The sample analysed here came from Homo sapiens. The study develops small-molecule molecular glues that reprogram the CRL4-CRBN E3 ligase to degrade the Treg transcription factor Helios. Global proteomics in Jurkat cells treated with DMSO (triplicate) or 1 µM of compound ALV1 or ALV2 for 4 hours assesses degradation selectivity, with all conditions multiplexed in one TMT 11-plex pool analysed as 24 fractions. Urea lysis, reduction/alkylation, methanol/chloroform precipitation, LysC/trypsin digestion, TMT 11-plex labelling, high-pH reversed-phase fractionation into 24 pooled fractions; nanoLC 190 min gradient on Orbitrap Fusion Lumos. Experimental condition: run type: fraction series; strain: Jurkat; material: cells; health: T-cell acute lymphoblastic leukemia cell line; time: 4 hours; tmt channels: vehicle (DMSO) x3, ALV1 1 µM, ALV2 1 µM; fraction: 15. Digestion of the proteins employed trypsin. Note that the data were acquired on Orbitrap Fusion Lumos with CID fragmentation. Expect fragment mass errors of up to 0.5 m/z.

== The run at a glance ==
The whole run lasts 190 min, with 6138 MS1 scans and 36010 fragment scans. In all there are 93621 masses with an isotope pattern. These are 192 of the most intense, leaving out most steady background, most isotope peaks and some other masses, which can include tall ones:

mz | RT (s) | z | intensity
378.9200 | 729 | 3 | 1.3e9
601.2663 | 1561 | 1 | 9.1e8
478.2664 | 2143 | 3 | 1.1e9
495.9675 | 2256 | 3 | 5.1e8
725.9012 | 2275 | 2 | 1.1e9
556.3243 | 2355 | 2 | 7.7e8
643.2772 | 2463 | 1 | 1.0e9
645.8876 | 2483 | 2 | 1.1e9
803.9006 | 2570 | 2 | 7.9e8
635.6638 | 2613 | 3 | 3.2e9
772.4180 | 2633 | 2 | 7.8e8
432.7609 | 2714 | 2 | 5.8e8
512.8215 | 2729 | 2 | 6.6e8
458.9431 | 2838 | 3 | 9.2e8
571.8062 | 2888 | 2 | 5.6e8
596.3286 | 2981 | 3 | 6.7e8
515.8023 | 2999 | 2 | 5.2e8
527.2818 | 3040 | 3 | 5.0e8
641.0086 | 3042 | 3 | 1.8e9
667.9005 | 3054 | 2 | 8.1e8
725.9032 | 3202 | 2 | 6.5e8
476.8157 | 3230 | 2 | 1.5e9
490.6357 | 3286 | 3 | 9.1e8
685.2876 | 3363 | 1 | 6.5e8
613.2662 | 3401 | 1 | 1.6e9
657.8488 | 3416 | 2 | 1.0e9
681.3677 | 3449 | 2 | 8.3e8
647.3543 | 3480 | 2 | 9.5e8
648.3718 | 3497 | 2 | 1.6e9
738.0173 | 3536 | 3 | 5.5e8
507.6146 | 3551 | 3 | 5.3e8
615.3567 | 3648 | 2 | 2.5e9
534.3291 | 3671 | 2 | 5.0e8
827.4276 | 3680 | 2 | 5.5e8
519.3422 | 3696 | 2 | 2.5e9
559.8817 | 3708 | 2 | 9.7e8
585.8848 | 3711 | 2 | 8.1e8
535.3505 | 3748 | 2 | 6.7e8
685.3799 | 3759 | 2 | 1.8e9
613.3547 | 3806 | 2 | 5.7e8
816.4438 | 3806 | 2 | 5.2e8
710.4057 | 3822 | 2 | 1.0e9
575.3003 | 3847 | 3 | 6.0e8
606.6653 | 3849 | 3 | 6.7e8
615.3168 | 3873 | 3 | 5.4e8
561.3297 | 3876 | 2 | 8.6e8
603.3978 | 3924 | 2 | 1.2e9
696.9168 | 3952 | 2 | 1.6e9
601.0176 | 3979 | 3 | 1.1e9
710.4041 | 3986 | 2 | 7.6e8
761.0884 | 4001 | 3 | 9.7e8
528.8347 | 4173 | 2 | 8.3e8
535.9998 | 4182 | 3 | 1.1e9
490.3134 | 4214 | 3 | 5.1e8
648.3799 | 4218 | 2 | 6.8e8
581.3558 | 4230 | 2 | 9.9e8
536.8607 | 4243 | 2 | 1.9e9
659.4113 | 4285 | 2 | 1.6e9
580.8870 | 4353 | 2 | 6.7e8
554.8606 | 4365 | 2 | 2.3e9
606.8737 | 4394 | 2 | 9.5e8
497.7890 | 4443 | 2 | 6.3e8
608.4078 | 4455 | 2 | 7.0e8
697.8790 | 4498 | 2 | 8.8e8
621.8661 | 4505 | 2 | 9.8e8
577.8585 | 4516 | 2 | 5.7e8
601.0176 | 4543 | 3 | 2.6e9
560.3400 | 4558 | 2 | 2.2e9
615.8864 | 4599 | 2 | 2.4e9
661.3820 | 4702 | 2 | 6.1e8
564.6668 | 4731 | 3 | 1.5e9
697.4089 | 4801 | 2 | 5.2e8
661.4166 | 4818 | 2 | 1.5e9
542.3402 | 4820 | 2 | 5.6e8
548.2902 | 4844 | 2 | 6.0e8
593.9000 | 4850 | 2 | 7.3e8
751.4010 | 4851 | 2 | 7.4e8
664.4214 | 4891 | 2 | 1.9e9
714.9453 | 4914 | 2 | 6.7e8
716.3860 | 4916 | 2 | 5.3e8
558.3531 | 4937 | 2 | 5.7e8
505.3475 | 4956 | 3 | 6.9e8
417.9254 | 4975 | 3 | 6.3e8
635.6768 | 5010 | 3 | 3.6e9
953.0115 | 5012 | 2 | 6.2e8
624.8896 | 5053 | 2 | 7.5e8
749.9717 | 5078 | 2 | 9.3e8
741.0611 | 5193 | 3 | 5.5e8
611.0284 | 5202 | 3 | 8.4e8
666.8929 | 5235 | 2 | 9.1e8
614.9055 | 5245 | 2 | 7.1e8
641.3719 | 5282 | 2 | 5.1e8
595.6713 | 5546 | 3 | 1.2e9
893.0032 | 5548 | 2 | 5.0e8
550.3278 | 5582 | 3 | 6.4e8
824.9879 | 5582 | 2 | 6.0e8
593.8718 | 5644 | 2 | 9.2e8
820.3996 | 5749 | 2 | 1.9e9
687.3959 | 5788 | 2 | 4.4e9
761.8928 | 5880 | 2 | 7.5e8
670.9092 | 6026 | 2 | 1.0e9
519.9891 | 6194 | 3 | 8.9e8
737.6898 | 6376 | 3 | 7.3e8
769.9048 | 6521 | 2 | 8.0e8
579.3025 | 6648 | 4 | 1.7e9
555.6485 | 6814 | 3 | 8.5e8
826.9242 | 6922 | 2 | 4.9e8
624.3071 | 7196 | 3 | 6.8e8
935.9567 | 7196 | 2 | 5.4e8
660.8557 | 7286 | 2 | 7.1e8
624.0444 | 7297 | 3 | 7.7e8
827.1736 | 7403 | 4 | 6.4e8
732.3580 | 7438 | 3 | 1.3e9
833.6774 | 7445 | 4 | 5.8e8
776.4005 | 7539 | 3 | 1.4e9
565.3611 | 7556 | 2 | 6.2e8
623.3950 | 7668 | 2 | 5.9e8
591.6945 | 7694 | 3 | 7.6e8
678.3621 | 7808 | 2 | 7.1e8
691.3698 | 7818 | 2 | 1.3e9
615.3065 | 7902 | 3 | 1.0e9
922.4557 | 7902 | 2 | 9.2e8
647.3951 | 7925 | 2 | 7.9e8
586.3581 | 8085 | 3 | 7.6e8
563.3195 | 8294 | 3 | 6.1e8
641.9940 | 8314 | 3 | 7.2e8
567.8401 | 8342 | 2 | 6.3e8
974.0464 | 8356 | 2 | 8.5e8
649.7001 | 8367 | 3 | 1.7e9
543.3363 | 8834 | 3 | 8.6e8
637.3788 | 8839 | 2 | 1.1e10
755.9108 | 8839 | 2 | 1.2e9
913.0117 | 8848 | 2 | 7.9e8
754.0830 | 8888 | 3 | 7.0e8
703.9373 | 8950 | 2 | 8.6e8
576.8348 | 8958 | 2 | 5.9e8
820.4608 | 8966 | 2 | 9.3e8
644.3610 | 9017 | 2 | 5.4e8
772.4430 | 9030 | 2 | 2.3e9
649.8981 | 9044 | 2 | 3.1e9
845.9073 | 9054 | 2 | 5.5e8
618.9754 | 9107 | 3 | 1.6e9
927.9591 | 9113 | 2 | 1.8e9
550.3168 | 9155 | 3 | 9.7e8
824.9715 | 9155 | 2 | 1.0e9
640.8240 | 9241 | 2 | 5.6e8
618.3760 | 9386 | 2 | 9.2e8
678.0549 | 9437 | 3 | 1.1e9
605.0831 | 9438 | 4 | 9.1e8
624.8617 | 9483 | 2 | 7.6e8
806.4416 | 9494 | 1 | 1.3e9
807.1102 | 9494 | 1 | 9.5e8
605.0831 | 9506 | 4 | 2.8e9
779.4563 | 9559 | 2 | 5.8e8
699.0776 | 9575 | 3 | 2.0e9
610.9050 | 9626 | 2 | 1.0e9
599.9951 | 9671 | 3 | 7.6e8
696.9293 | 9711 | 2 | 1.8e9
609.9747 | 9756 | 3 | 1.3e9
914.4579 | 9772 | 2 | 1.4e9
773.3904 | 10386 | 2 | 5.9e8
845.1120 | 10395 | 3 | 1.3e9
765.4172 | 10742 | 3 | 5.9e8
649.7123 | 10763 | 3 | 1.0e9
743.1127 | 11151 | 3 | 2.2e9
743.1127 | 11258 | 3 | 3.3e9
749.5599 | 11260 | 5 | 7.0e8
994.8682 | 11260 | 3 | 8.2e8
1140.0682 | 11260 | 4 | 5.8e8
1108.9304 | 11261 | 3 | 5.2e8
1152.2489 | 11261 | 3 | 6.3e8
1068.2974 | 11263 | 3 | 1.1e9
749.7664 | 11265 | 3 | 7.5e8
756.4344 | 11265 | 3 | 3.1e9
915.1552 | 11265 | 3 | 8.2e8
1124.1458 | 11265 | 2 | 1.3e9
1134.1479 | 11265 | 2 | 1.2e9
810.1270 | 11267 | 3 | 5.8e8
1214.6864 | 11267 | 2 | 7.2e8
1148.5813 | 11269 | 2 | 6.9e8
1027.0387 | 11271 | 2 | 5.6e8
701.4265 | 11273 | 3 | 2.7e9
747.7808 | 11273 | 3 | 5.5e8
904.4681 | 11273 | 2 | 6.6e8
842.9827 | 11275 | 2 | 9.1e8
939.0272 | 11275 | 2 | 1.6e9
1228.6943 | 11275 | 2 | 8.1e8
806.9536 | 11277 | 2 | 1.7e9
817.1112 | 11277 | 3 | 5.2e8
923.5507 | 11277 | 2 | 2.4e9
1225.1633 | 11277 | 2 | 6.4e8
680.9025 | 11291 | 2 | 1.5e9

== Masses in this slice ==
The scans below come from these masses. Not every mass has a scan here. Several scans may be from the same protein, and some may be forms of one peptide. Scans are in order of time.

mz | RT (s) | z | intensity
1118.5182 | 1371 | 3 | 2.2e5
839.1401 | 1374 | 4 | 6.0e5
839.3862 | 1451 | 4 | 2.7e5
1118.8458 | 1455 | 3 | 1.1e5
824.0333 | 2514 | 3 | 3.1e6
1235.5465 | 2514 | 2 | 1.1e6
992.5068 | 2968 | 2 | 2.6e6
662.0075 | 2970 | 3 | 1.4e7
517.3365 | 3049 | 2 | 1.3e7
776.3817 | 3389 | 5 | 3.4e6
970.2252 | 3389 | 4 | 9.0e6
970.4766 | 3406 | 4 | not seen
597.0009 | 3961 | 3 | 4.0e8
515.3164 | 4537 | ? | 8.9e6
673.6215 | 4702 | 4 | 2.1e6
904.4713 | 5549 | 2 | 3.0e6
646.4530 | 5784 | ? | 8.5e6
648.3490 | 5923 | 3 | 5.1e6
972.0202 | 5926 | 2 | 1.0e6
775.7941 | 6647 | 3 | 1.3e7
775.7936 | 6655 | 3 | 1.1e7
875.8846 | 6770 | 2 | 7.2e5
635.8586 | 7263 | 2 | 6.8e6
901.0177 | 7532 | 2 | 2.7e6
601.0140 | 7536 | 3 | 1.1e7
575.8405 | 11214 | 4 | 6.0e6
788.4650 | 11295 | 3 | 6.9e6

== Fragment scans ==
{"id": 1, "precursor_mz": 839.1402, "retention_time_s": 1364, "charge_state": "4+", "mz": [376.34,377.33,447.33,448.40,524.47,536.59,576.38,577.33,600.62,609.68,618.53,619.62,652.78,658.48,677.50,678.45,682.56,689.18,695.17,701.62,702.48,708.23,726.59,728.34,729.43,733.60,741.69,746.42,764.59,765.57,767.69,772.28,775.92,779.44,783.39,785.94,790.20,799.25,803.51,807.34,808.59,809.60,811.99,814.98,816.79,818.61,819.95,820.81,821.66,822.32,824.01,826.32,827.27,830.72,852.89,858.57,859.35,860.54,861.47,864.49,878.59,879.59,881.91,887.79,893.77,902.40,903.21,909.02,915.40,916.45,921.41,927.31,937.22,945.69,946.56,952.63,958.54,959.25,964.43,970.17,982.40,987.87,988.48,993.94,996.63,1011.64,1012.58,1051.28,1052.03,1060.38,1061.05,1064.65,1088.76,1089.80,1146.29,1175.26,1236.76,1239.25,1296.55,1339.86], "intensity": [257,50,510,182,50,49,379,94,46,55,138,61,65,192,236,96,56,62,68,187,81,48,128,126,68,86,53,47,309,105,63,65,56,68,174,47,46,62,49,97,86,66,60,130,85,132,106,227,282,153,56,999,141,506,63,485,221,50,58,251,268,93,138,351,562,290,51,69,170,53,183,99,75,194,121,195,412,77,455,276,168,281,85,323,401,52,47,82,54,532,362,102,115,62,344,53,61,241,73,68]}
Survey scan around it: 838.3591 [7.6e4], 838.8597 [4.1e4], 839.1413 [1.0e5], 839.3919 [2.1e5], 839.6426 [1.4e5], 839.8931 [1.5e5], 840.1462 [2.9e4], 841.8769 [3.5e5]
Candidate sequences:
1. (tmt)-SPC(cam)AGSTSLSHSPGC(cam)SSTQGNGENSTEAK(tmt) | 99%
Matched peaks:
* 376.34 = y1
* 377.33 = y1 isotope
* 447.33 = y2
* 448.40 = y2 isotope
* 576.38 = y3
* 577.33 = y3 isotope
* 618.53 = y10++
* 677.50 = y4
* 678.45 = y4 isotope
* 701.62 = b12++
* 726.59 = y19+++
* 746.42 = y5-H2O
* 764.59 = y5
* 765.57 = y5 isotope
* 819.95 = y14++
* 822.32 = y22+++
* 858.57 = b15++
* 861.47 = y6-NH3
* 878.59 = y6
* 879.59 = y6 isotope
* 945.69 = b17++
* 1051.28 = b19-H2O++
* 1060.38 = b19++
* 1064.65 = y8
* 1088.76 = b20++

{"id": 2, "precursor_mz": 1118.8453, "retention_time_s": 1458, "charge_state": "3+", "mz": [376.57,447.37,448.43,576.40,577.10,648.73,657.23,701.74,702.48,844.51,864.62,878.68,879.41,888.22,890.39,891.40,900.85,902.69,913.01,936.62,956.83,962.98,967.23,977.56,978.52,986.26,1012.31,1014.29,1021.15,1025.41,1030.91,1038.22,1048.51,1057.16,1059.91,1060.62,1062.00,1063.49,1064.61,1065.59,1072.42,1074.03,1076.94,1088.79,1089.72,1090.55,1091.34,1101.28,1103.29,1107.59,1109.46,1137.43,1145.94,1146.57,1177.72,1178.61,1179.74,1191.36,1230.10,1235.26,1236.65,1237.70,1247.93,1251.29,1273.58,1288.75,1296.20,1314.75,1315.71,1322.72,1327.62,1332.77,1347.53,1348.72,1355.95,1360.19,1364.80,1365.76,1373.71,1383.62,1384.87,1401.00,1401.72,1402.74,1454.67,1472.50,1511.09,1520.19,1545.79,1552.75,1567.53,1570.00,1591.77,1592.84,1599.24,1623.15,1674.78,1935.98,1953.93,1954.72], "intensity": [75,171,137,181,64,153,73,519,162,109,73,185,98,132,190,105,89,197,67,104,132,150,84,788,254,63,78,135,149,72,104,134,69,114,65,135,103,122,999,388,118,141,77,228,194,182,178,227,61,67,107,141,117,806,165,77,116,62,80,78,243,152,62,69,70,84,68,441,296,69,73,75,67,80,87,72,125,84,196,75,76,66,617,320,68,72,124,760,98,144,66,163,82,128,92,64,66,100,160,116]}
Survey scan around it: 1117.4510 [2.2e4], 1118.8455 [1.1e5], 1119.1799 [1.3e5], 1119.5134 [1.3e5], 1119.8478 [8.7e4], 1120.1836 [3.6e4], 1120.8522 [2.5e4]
Against scan 1, the neutral mass is about 0.98 Da heavier. Recurring here: scan 1's b12++, b19++, b20++, y2, y3, y6 and y8.
Candidate sequences:
1. (tmt)-SPC(cam)AGSTSLSHSPGC(cam)SSTQGN(deam)GENSTEAK(tmt) | 90%
2. (tmt)-SPC(cam)AGSTSLSHSPGC(cam)SSTQGNGEN(deam)STEAK(tmt) | 10%
Localization is not certain.
Matched peaks, assuming the first:
* 447.37 = y2
* 576.40 = y3
* 701.74 = b12++
* 702.48 = b5
* 878.68 = y6
* 890.39 = b7
* 891.40 = b7 isotope
* 900.85 = y15++
* 936.62 = b17-H2O++
* 977.56 = b8 or y17++
* 1021.15 = y18++
* 1059.91 = b19++
* 1064.61 = y8
* 1065.59 = y8 isotope
* 1088.79 = b20++
* 1145.94 = b21++
* 1177.72 = b10
* 1178.61 = b10 isotope
* 1179.74 = y9
* 1230.10 = b23-H2O++
* 1236.65 = y10
* 1237.70 = y10 isotope
* 1296.20 = b24++
* 1314.75 = b11
* 1315.71 = b11 isotope
* 1355.95 = y25++
* 1364.80 = y11
* 1365.76 = y11 isotope
* 1373.71 = a12
* 1383.62 = b12-H2O
* 1401.72 = b12
* 1402.74 = b12 isotope
* 1454.67 = b27++
* 1552.75 = y13
* 1953.93 = y17

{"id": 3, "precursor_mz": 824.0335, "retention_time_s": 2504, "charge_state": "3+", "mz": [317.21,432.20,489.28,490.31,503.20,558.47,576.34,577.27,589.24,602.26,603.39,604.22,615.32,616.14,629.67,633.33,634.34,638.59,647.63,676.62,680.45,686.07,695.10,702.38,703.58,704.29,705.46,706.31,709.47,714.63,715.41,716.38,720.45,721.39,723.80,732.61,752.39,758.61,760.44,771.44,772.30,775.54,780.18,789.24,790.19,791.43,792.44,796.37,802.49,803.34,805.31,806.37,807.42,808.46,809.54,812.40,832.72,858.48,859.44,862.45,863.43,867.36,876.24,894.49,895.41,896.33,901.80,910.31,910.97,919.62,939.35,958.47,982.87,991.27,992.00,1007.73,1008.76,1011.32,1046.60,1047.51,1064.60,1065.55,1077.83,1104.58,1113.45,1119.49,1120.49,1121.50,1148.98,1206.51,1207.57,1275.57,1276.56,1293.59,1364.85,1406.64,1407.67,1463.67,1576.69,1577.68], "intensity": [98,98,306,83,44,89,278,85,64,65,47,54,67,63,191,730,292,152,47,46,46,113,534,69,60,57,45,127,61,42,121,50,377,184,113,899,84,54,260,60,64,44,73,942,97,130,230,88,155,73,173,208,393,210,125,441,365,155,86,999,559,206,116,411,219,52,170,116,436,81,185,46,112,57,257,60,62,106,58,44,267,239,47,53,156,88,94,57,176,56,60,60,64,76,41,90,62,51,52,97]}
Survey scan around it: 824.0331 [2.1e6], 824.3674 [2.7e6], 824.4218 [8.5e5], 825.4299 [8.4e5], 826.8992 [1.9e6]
Candidate sequences:
1. (tmt)-DDESDAPC(cam)SSLGLSSSGSGDAAR | 99%
Matched peaks:
* 432.20 = y4 or a2
* 489.28 = y5
* 490.31 = y5 isotope
* 576.34 = y6
* 577.27 = y6 isotope
* 615.32 = y7-H2O
* 633.33 = y7
* 634.34 = y7 isotope
* 676.62 = y15++
* 695.10 = b11-H2O++
* 702.38 = y8-H2O
* 720.45 = y8
* 721.39 = y8 isotope
* 732.61 = b12++
* 789.24 = b13++
* 791.43 = b5
* 805.31 = y17++
* 807.42 = y9
* 808.46 = y9 isotope
* 832.72 = b14++
* 862.45 = b6
* 863.43 = b6 isotope
* 876.24 = b15++
* 894.49 = y10
* 895.41 = y10 isotope
* 919.62 = b16++
* 1046.60 = y12-H2O
* 1064.60 = y12
* 1113.45 = b21++
* 1119.49 = b8
* 1148.98 = b22++
* 1206.51 = b9
* 1275.57 = b10-H2O
* 1293.59 = b10
* 1406.64 = b11
* 1407.67 = b11 isotope
* 1463.67 = b12
* 1576.69 = b13

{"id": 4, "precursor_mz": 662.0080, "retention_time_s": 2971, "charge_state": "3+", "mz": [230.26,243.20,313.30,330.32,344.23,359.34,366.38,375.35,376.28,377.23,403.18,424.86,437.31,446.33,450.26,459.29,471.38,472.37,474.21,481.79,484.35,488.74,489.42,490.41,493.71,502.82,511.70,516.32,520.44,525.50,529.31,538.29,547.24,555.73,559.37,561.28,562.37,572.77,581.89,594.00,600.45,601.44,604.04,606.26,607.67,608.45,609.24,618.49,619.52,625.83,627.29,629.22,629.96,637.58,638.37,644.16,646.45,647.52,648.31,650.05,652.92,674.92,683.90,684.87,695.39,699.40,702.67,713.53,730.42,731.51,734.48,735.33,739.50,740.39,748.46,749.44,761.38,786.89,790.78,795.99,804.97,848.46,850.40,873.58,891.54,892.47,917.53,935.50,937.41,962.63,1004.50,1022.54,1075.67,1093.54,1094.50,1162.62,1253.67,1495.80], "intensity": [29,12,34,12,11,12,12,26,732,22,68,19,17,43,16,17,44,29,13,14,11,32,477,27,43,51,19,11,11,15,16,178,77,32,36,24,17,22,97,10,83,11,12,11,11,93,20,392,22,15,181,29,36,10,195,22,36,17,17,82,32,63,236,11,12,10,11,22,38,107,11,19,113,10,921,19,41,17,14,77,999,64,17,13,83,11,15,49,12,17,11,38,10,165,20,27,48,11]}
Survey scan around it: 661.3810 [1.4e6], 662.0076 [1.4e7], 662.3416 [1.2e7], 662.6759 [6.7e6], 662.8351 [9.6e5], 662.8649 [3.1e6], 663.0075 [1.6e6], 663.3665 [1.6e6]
Candidate sequences:
1. (tmt)-NQSSDSSSAC(cam)LEIK(tmt) | 99%
Matched peaks:
* 376.28 = y1
* 377.23 = y1 isotope
* 446.33 = y5++
* 471.38 = y2-H2O
* 489.42 = y2
* 490.41 = y2 isotope
* 502.82 = b8-H2O++
* 538.29 = b9-H2O++
* 547.24 = b9++
* 559.37 = b3
* 600.45 = y3-H2O
* 601.44 = y3-H2O isotope
* 618.49 = y3
* 619.52 = y3 isotope
* 627.29 = b10++
* 646.45 = b4
* 647.52 = b4 isotope
* 674.92 = b11-H2O++
* 683.90 = b11++
* 731.51 = y4
* 739.50 = b12-H2O++
* 748.46 = b12++
* 761.38 = b5
* 795.99 = b13-H2O++
* 804.97 = b13++
* 848.46 = b6
* 891.54 = y5
* 892.47 = y5 isotope
* 935.50 = b7
* 1022.54 = b8
* 1093.54 = b9
* 1094.50 = b9 isotope
* 1253.67 = b10

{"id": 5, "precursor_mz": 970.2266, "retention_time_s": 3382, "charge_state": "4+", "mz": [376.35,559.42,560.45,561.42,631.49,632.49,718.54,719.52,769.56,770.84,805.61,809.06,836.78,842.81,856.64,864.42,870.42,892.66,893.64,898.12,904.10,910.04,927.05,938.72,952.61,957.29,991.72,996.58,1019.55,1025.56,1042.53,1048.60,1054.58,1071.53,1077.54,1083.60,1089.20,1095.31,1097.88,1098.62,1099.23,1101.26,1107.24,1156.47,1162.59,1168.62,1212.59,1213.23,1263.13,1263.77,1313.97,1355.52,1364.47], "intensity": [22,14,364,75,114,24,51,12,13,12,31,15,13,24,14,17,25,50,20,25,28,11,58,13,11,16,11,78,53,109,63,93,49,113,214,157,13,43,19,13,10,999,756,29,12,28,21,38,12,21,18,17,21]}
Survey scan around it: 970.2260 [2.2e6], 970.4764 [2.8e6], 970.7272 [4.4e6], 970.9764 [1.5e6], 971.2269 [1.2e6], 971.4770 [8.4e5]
Candidate sequences:
1. (tmt)-EVTSAHTAEETTGNNHSSLDLTTTC(cam)VSSSAPSK(tmt) | 90%
Matched peaks:
* 376.35 = y1
* 559.42 = b3
* 560.45 = y3
* 561.42 = y3 isotope
* 631.49 = y4
* 632.49 = y4 isotope
* 718.54 = y5
* 719.52 = y5 isotope
* 805.61 = y6
* 892.66 = y7
* 893.64 = y7 isotope
* 1025.56 = b27+++
* 1083.60 = b29+++
* 1107.24 = b30+++ or y30+++
* 1212.59 = b21++
* 1364.47 = b24++

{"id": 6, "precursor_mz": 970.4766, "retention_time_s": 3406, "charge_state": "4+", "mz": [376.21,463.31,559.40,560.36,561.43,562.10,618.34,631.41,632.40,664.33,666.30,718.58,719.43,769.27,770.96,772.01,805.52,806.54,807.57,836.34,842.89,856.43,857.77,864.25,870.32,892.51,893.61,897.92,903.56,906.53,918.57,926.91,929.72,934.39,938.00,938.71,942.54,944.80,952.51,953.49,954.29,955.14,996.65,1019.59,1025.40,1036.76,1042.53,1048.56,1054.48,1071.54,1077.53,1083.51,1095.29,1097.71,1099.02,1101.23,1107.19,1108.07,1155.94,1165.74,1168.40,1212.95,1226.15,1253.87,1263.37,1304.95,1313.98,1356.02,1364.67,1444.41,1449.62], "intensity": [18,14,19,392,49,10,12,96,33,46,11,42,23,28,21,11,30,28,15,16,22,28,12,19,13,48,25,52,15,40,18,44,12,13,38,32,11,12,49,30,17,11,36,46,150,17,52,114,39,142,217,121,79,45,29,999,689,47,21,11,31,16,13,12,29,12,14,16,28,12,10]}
Candidate sequences:
1. (tmt)-EVTSAHTAEETTGNNHSSLDLTTTC(cam)VSSSAPSK(tmt) via the M+1 peak | 45%
2. (tmt)-EVTSAHTAEETTGN(deam)NHSSLDLTTTC(cam)VSSSAPSK(tmt) | 25%
3. (tmt)-EVTSAHTAEETTGNN(deam)HSSLDLTTTC(cam)VSSSAPSK(tmt) | 25%
Deamidation and a 13C precursor both add about 1 Da.
Matched peaks, assuming the first:
* 560.36 = y3
* 561.43 = y3 isotope
* 631.41 = y4
* 632.40 = y4 isotope
* 718.58 = y5
* 719.43 = y5 isotope
* 805.52 = y6
* 892.51 = y7
* 893.61 = y7 isotope
* 1025.40 = b27+++
* 1077.53 = b29-H2O+++ or b29-NH3+++
* 1083.51 = b29+++
* 1107.19 = b30+++ or y30+++
* 1263.37 = b22++

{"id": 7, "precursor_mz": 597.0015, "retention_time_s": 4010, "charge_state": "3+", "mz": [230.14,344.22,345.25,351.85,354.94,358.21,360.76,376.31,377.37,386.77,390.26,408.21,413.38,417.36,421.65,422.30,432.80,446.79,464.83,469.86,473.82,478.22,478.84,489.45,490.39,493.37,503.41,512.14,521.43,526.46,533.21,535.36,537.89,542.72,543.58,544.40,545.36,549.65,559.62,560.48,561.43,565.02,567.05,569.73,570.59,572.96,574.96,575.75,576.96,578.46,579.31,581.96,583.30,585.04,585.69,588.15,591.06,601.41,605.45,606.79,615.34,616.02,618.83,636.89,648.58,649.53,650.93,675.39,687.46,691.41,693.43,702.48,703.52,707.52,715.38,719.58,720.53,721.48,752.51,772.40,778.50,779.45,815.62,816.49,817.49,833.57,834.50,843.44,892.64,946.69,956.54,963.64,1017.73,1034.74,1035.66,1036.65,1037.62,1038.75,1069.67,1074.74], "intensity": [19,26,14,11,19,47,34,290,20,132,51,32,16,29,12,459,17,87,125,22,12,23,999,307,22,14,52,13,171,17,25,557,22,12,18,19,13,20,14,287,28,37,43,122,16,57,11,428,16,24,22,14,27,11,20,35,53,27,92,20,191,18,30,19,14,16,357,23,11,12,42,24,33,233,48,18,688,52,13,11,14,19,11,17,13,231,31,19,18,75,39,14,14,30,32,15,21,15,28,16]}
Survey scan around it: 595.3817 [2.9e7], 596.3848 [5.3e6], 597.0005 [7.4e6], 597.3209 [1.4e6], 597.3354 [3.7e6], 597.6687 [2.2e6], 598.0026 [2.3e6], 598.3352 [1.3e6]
Candidate sequences:
1. (tmt)-SM(ox)GGHGALIC(cam)ALK(tmt) | 99%
Matched peaks:
* 360.76 = y4++
* 376.31 = y1
* 377.37 = y1 isotope
* 386.77 = b6++
* 417.36 = y5++
* 422.30 = b7++
* 478.84 = b8++
* 489.45 = y2
* 490.39 = y2 isotope
* 503.41 = b3-H2O
* 521.43 = b3
* 535.36 = b9++
* 537.89 = y8++
* 560.48 = y3
* 561.43 = y3 isotope
* 578.46 = b4
* 615.34 = b10++
* 650.93 = b11++
* 702.48 = y4-H2O
* 703.52 = y4-NH3
* 707.52 = b12++
* 715.38 = b5
* 720.53 = y4
* 721.48 = y4 isotope
* 833.57 = y5
* 834.50 = y5 isotope
* 946.69 = y6
* 956.54 = b8
* 1069.67 = b9

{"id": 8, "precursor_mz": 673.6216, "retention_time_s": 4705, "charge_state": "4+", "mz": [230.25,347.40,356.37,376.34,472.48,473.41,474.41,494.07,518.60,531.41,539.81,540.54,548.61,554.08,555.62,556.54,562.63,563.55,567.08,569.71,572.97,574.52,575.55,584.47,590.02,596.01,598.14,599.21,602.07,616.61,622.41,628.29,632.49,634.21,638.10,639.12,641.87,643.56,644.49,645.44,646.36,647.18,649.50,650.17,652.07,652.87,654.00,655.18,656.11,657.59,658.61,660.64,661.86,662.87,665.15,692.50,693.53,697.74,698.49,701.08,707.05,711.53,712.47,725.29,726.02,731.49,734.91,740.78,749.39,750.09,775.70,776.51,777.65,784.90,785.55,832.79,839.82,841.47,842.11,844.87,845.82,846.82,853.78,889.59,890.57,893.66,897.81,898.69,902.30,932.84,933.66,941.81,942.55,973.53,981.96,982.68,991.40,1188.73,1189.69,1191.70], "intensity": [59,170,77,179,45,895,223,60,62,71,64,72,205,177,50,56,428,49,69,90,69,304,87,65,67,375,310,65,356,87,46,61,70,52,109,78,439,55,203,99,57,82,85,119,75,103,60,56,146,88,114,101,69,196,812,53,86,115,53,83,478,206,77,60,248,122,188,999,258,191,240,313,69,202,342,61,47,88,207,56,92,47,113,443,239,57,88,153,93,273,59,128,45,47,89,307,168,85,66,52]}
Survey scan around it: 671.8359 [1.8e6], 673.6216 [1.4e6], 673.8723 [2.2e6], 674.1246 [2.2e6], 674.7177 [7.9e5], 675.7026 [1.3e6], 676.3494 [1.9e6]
Candidate sequences:
1. (tmt)-TSLIMNPHASTNGQLSVHTPK(tmt) | 99%
Matched peaks:
* 356.37 = y4++
* 376.34 = y1
* 473.41 = y2
* 474.41 = y2 isotope
* 531.41 = b3
* 562.63 = b8++
* 574.52 = y3
* 575.55 = y3 isotope
* 598.14 = b9++
* 602.07 = y15+++
* 644.49 = b4
* 645.44 = b4 isotope
* 693.53 = y4-H2O
* 707.05 = b18+++
* 711.53 = y4
* 712.47 = y4 isotope
* 749.39 = y12++ or b12++
* 784.90 = y13++
* 841.47 = b14++
* 853.78 = y14++
* 889.59 = b6
* 890.57 = b6 isotope
* 902.30 = y15++
* 941.81 = b16++
* 991.40 = b17++

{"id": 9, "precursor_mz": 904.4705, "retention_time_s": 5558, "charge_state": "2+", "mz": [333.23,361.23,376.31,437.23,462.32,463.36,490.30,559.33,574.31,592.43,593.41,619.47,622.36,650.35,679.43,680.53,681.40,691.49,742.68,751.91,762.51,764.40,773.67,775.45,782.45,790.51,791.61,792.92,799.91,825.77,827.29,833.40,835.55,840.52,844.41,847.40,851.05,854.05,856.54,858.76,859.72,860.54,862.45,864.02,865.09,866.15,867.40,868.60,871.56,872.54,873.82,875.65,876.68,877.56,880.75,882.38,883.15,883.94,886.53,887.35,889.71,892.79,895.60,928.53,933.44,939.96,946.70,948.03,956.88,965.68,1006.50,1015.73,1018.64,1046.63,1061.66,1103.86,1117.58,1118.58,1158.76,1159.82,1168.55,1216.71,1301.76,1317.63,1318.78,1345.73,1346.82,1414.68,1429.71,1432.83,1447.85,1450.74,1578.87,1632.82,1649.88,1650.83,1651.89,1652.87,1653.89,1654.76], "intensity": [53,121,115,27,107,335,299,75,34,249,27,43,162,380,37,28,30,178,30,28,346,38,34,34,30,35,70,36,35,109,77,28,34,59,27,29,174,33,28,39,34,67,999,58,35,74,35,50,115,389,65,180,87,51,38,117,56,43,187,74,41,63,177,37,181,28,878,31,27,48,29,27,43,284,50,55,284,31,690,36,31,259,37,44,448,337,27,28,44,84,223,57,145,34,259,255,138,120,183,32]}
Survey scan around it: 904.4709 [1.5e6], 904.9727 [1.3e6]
Candidate sequences:
1. (tmt)-MEC(cam)PDALAVESK(tmt) | 99%
Matched peaks:
* 333.23 = a1
* 361.23 = b1
* 376.31 = y1
* 462.32 = a2
* 463.36 = y2
* 490.30 = b2
* 592.43 = y3
* 593.41 = y3 isotope
* 622.36 = a3
* 650.35 = b3
* 691.49 = y4
* 762.51 = y5
* 844.41 = b5-H2O
* 862.45 = b5
* 875.65 = y6
* 876.68 = y6 isotope
* 895.60 = precursor-H2O++
* 933.44 = b6
* 946.70 = y7
* 1046.63 = b7
* 1061.66 = y8
* 1117.58 = b8
* 1118.58 = b8 isotope
* 1158.76 = y9
* 1159.82 = y9 isotope
* 1216.71 = b9
* 1301.76 = y10-NH3
* 1318.78 = y10
* 1345.73 = b10
* 1346.82 = b10 isotope
* 1414.68 = b11-H2O
* 1429.71 = y11-H2O
* 1432.83 = b11
* 1447.85 = y11

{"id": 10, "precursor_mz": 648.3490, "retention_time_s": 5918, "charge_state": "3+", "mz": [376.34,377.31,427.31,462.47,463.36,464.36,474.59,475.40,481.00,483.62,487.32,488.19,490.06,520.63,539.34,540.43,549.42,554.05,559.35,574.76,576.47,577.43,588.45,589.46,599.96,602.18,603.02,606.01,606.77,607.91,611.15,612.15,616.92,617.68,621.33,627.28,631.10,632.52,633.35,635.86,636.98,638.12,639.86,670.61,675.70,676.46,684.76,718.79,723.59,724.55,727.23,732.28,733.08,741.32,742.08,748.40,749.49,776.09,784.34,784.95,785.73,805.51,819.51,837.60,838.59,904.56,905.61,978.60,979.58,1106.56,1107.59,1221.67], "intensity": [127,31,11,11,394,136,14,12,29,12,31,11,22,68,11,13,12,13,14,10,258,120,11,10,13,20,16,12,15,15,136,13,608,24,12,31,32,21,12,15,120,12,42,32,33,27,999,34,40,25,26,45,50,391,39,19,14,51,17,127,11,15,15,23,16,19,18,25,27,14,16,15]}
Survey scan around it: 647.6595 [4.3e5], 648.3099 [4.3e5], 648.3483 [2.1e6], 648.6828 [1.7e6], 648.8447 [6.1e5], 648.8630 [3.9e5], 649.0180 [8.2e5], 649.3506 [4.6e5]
Candidate sequences:
1. (tmt)-SGLTC(cam)TEQNFISK(tmt) | 99%
Matched peaks:
* 376.34 = y1
* 377.31 = y1 isotope
* 463.36 = y2
* 464.36 = y2 isotope
* 487.32 = b3
* 488.19 = b3 isotope
* 576.47 = y3
* 577.43 = y3 isotope
* 611.15 = b9++
* 684.76 = b10++
* 723.59 = y4
* 724.55 = y4 isotope
* 741.32 = b11++
* 837.60 = y5
* 978.60 = b7

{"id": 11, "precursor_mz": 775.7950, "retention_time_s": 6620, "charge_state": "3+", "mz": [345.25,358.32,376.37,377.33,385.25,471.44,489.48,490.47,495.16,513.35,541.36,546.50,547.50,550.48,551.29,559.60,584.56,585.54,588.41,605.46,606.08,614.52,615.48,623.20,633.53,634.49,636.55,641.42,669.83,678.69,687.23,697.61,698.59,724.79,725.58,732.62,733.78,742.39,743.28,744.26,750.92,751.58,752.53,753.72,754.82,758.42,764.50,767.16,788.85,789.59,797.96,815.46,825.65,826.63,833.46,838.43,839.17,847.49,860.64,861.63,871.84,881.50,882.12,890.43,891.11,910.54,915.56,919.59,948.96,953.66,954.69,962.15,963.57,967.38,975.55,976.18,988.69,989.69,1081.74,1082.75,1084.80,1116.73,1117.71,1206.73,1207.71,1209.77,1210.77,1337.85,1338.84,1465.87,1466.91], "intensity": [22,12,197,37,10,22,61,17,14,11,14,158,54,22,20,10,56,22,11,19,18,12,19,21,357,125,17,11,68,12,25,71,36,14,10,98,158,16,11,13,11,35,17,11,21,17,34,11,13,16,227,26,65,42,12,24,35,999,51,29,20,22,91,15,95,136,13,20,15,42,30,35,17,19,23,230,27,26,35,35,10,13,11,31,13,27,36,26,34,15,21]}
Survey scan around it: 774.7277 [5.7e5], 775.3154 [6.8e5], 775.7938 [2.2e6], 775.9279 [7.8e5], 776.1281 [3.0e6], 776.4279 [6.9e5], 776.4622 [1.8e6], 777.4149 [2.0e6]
Candidate sequences:
1. (tmt)-QLLLQQQQQQQVSGLK(tmt) | 99%
Matched peaks:
* 376.37 = y1
* 377.33 = y1 isotope
* 489.48 = y2
* 490.47 = y2 isotope
* 546.50 = y3
* 547.50 = y3 isotope
* 584.56 = b3
* 585.54 = b3 isotope
* 623.20 = y9++
* 633.53 = y4
* 634.49 = y4 isotope
* 687.23 = y10++
* 697.61 = b4
* 698.59 = b4 isotope
* 732.62 = y5
* 733.78 = b10++
* 825.65 = b5
* 826.63 = b5 isotope
* 860.64 = y6
* 861.63 = y6 isotope
* 953.66 = b6
* 954.69 = b6 isotope
* 988.69 = y7
* 1081.74 = b7
* 1209.77 = b8
* 1337.85 = b9

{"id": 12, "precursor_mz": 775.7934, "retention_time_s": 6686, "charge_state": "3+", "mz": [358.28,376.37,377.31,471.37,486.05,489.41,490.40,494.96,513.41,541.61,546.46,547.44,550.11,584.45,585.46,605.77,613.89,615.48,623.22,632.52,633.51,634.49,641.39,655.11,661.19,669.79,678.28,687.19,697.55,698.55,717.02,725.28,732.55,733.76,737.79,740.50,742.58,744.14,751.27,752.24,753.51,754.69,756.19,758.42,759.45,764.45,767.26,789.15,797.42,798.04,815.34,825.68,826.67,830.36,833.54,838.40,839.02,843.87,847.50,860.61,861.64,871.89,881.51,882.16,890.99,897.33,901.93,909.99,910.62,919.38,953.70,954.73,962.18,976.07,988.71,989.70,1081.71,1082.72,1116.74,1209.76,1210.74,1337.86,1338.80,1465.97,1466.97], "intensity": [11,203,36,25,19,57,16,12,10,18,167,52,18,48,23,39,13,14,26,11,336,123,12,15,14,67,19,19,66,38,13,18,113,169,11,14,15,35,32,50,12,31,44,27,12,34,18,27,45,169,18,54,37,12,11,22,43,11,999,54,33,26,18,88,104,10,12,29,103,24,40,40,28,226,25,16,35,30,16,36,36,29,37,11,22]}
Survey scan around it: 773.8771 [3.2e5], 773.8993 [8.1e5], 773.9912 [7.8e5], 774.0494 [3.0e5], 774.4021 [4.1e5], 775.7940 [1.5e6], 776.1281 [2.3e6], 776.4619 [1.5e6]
Same precursor as scan 11. Shared peaks include scan 11's b10++, y1, y2, y3, y4, y5, y6 and y7.
Candidate sequences:
1. (tmt)-QLLLQQQQQQQVSGLK(tmt) | 99%
Matched peaks:
* 376.37 = y1
* 377.31 = y1 isotope
* 489.41 = y2
* 490.40 = y2 isotope
* 546.46 = y3
* 547.44 = y3 isotope
* 584.45 = b3
* 585.46 = b3 isotope
* 633.51 = y4
* 634.49 = y4 isotope
* 697.55 = b4
* 698.55 = b4 isotope
* 732.55 = y5
* 733.76 = b10++
* 825.68 = b5
* 860.61 = y6
* 861.64 = y6 isotope
* 890.99 = b13++
* 953.70 = b6
* 988.71 = y7
* 989.70 = y7 isotope
* 1081.71 = b7
* 1082.72 = b7 isotope
* 1116.74 = y8
* 1209.76 = b8
* 1337.86 = b9

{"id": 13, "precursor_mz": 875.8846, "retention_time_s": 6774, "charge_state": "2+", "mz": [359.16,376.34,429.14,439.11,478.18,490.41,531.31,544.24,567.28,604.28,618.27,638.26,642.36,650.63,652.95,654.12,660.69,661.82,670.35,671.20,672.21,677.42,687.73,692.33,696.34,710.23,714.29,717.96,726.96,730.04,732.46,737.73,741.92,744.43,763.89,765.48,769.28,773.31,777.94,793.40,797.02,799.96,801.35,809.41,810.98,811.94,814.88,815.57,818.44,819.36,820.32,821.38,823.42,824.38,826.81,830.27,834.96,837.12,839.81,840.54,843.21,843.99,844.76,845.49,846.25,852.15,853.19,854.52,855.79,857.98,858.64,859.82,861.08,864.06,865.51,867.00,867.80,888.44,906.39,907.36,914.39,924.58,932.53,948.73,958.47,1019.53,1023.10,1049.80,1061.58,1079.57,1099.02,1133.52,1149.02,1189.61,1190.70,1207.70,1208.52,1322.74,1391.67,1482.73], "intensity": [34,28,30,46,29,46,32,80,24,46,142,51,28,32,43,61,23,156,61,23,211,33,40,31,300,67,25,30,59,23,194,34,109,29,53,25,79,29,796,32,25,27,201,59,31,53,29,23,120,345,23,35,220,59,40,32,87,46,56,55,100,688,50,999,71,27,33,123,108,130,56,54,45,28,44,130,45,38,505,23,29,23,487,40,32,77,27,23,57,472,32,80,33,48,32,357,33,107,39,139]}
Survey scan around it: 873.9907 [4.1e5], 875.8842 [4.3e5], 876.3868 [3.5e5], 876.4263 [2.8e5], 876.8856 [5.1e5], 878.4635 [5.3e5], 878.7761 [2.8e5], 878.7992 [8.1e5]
Candidate sequences:
1. (tmt)-EMQNLSFQDC(cam)YS | 99%
Matched peaks:
* 429.14 = y3
* 490.41 = b2
* 544.24 = y4
* 618.27 = b3
* 672.21 = y5
* 732.46 = b4
* 801.35 = y6-H2O
* 819.36 = y6
* 820.32 = y6 isotope
* 845.49 = b5
* 867.00 = precursor-H2O++
* 888.44 = y7-H2O
* 906.39 = y7
* 907.36 = y7 isotope
* 932.53 = b6
* 1019.53 = y8
* 1061.58 = b7-H2O
* 1079.57 = b7
* 1133.52 = y9
* 1189.61 = b8-H2O
* 1207.70 = b8
* 1208.52 = b8 isotope
* 1322.74 = b9
* 1482.73 = b10

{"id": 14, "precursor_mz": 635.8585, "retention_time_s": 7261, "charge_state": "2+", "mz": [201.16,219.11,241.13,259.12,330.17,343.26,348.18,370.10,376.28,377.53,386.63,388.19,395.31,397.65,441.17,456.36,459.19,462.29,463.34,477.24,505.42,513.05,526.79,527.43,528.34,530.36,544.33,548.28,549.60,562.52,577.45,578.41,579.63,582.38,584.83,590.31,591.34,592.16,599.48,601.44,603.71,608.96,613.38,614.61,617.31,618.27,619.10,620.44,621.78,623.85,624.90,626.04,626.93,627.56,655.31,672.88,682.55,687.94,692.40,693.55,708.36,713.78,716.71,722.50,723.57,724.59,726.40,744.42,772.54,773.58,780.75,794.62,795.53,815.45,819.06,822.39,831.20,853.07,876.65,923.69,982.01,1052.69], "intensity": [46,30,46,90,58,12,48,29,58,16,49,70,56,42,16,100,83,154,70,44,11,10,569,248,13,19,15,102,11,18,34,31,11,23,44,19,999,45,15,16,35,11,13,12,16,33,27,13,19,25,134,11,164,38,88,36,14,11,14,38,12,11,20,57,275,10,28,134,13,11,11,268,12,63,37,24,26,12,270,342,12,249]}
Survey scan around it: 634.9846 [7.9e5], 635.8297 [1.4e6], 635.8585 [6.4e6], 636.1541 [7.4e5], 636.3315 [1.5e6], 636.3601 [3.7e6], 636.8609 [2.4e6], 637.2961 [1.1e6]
Candidate sequences:
1. (tmt)-LIAPVAEEEA | 99%
Matched peaks:
* 201.16 = y2-H2O
* 219.11 = y2
* 330.17 = y3-H2O
* 348.18 = y3
* 456.36 = b2
* 459.19 = y4-H2O
* 477.24 = y4
* 527.43 = b3
* 528.34 = b3 isotope
* 548.28 = y5
* 626.93 = precursor-H2O++
* 723.57 = b5
* 724.59 = b5 isotope
* 726.40 = y7-H2O
* 744.42 = y7
* 794.62 = b6
* 795.53 = b6 isotope
* 815.45 = y8
* 923.69 = b7
* 1052.69 = b8

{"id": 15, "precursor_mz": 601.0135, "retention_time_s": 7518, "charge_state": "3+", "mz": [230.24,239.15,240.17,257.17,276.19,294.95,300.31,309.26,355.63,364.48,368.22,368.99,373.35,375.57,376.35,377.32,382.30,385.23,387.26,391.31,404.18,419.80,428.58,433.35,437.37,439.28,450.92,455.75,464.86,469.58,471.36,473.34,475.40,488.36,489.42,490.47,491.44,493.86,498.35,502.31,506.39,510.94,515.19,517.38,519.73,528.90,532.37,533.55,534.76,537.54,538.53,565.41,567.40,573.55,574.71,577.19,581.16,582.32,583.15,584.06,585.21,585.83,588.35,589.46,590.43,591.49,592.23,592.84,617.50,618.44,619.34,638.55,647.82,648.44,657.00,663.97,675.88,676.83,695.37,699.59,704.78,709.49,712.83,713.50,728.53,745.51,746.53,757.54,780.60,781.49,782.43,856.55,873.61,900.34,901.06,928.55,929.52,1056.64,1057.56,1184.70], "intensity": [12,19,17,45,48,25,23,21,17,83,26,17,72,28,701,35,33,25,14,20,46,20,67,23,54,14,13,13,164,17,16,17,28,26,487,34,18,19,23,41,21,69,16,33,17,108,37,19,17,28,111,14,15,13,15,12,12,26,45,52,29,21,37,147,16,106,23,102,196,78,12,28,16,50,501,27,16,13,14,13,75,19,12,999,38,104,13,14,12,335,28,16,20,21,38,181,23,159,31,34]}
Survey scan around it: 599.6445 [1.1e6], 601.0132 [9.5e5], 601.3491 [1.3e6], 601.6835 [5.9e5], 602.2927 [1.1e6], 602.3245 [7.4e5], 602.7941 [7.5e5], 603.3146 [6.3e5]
Candidate sequences:
1. (tmt)-SSLTYFQQQLK(tmt) | 99%
Matched peaks:
* 309.26 = y3++
* 373.35 = y4++
* 376.35 = y1
* 377.32 = y1 isotope
* 382.30 = b5-H2O++
* 391.31 = b5++
* 437.37 = y5++
* 464.86 = b6++
* 489.42 = y2
* 490.47 = y2 isotope
* 510.94 = y6++
* 517.38 = b3
* 528.90 = b7++
* 617.50 = y3
* 657.00 = b9++
* 713.50 = b10++
* 728.53 = y4-NH3
* 745.51 = y4
* 746.53 = y4 isotope
* 781.49 = b5
* 782.43 = b5 isotope
* 928.55 = b6
* 929.52 = b6 isotope
* 1056.64 = b7
* 1057.56 = b7 isotope
* 1184.70 = b8

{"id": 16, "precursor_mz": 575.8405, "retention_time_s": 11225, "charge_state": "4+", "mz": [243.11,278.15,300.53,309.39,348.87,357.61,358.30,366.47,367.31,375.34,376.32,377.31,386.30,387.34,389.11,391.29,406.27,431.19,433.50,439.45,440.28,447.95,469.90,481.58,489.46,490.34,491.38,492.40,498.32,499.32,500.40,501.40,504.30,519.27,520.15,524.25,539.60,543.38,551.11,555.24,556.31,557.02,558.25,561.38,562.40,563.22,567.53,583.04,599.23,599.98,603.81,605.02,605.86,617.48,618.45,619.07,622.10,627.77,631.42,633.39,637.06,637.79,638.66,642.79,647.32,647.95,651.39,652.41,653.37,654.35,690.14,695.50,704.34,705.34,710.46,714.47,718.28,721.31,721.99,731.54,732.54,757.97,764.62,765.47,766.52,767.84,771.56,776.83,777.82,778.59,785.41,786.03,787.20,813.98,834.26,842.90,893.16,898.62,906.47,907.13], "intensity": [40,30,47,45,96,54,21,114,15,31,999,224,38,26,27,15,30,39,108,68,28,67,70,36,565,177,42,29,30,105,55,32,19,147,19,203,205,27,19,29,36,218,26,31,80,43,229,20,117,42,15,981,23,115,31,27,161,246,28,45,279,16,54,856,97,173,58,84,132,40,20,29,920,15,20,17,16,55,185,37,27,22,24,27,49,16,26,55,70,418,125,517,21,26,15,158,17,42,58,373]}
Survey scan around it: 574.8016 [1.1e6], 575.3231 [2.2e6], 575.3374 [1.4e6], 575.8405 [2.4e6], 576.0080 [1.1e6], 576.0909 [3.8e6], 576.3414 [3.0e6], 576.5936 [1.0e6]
Candidate sequences:
1. (tmt)-TLGHNLLVSELYNQLK(tmt) | 99%
Matched peaks:
* 366.47 = y4++
* 376.32 = y1
* 377.31 = y1 isotope
* 433.50 = b6++
* 489.46 = y2
* 490.34 = y2 isotope
* 539.60 = b8++
* 617.48 = y3
* 618.45 = y3 isotope
* 647.32 = b10++
* 704.34 = b11++
* 731.54 = y4
* 785.41 = b12++
* 842.90 = b13++

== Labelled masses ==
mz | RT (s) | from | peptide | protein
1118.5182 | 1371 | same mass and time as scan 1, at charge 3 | (tmt)-SPC(cam)AGSTSLSHSPGC(cam)SSTQGNGENSTEAK(tmt) | LCOR
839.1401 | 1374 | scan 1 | (tmt)-SPC(cam)AGSTSLSHSPGC(cam)SSTQGNGENSTEAK(tmt) | LCOR
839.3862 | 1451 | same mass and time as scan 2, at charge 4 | (tmt)-SPC(cam)AGSTSLSHSPGC(cam)SSTQGN(deam)GENSTEAK(tmt) (site uncertain) | LCOR
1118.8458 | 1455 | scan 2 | (tmt)-SPC(cam)AGSTSLSHSPGC(cam)SSTQGN(deam)GENSTEAK(tmt) (site uncertain) | LCOR
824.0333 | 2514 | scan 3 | (tmt)-DDESDAPC(cam)SSLGLSSSGSGDAAR | LCOR
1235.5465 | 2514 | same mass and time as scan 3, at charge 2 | (tmt)-DDESDAPC(cam)SSLGLSSSGSGDAAR | LCOR
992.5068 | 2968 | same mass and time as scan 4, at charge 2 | (tmt)-NQSSDSSSAC(cam)LEIK(tmt) | LCOR
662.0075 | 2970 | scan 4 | (tmt)-NQSSDSSSAC(cam)LEIK(tmt) | LCOR
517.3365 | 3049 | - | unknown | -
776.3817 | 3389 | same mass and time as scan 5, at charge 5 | (tmt)-EVTSAHTAEETTGNNHSSLDLTTTC(cam)VSSSAPSK(tmt) | FOXP1
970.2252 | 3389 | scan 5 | (tmt)-EVTSAHTAEETTGNNHSSLDLTTTC(cam)VSSSAPSK(tmt) | FOXP1
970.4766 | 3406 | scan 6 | (tmt)-EVTSAHTAEETTGNNHSSLDLTTTC(cam)VSSSAPSK(tmt) via the M+1 peak (uncertain) | FOXP1
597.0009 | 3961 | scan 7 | (tmt)-SM(ox)GGHGALIC(cam)ALK(tmt) | ESD
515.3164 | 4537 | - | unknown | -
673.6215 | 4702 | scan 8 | (tmt)-TSLIMNPHASTNGQLSVHTPK(tmt) | FOXP1
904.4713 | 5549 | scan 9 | (tmt)-MEC(cam)PDALAVESK(tmt) | LCOR
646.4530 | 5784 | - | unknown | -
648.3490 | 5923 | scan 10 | (tmt)-SGLTC(cam)TEQNFISK(tmt) | ESD
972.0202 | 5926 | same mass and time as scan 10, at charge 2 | (tmt)-SGLTC(cam)TEQNFISK(tmt) | ESD
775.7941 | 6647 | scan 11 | (tmt)-QLLLQQQQQQQVSGLK(tmt) | FOXP1
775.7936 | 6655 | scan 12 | (tmt)-QLLLQQQQQQQVSGLK(tmt) | FOXP1
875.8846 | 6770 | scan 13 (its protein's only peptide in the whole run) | (tmt)-EMQNLSFQDC(cam)YS | ECHS1 (rests on one peptide)
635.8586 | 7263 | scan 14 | (tmt)-LIAPVAEEEA | LDHB
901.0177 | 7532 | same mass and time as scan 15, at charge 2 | (tmt)-SSLTYFQQQLK(tmt) | KDM2B
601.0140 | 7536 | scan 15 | (tmt)-SSLTYFQQQLK(tmt) | KDM2B
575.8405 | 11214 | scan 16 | (tmt)-TLGHNLLVSELYNQLK(tmt) | CUL4A
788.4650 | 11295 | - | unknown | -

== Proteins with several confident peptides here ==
- Scans 1, 2, 3, 4 and 9: 4 peptides of Isoform 3 of Ligand-dependent corepressor (LCOR, Q96JN0-3). These scans cover residues 90-118, 833-846, 1003-1025 and 1332-1343 of its 1557 residues.
- Scans 5, 6, 8, 11 and 12: 3 peptides of Forkhead box protein P1 (FOXP1, Q9H334). These scans cover residues 67-82 and 234-287 of its 677 residues.
- Scans 7 and 10: 2 peptides of S-formylglutathione hydrolase (ESD, P10768). These scans cover residues 52-64 and 149-161 of its 282 residues.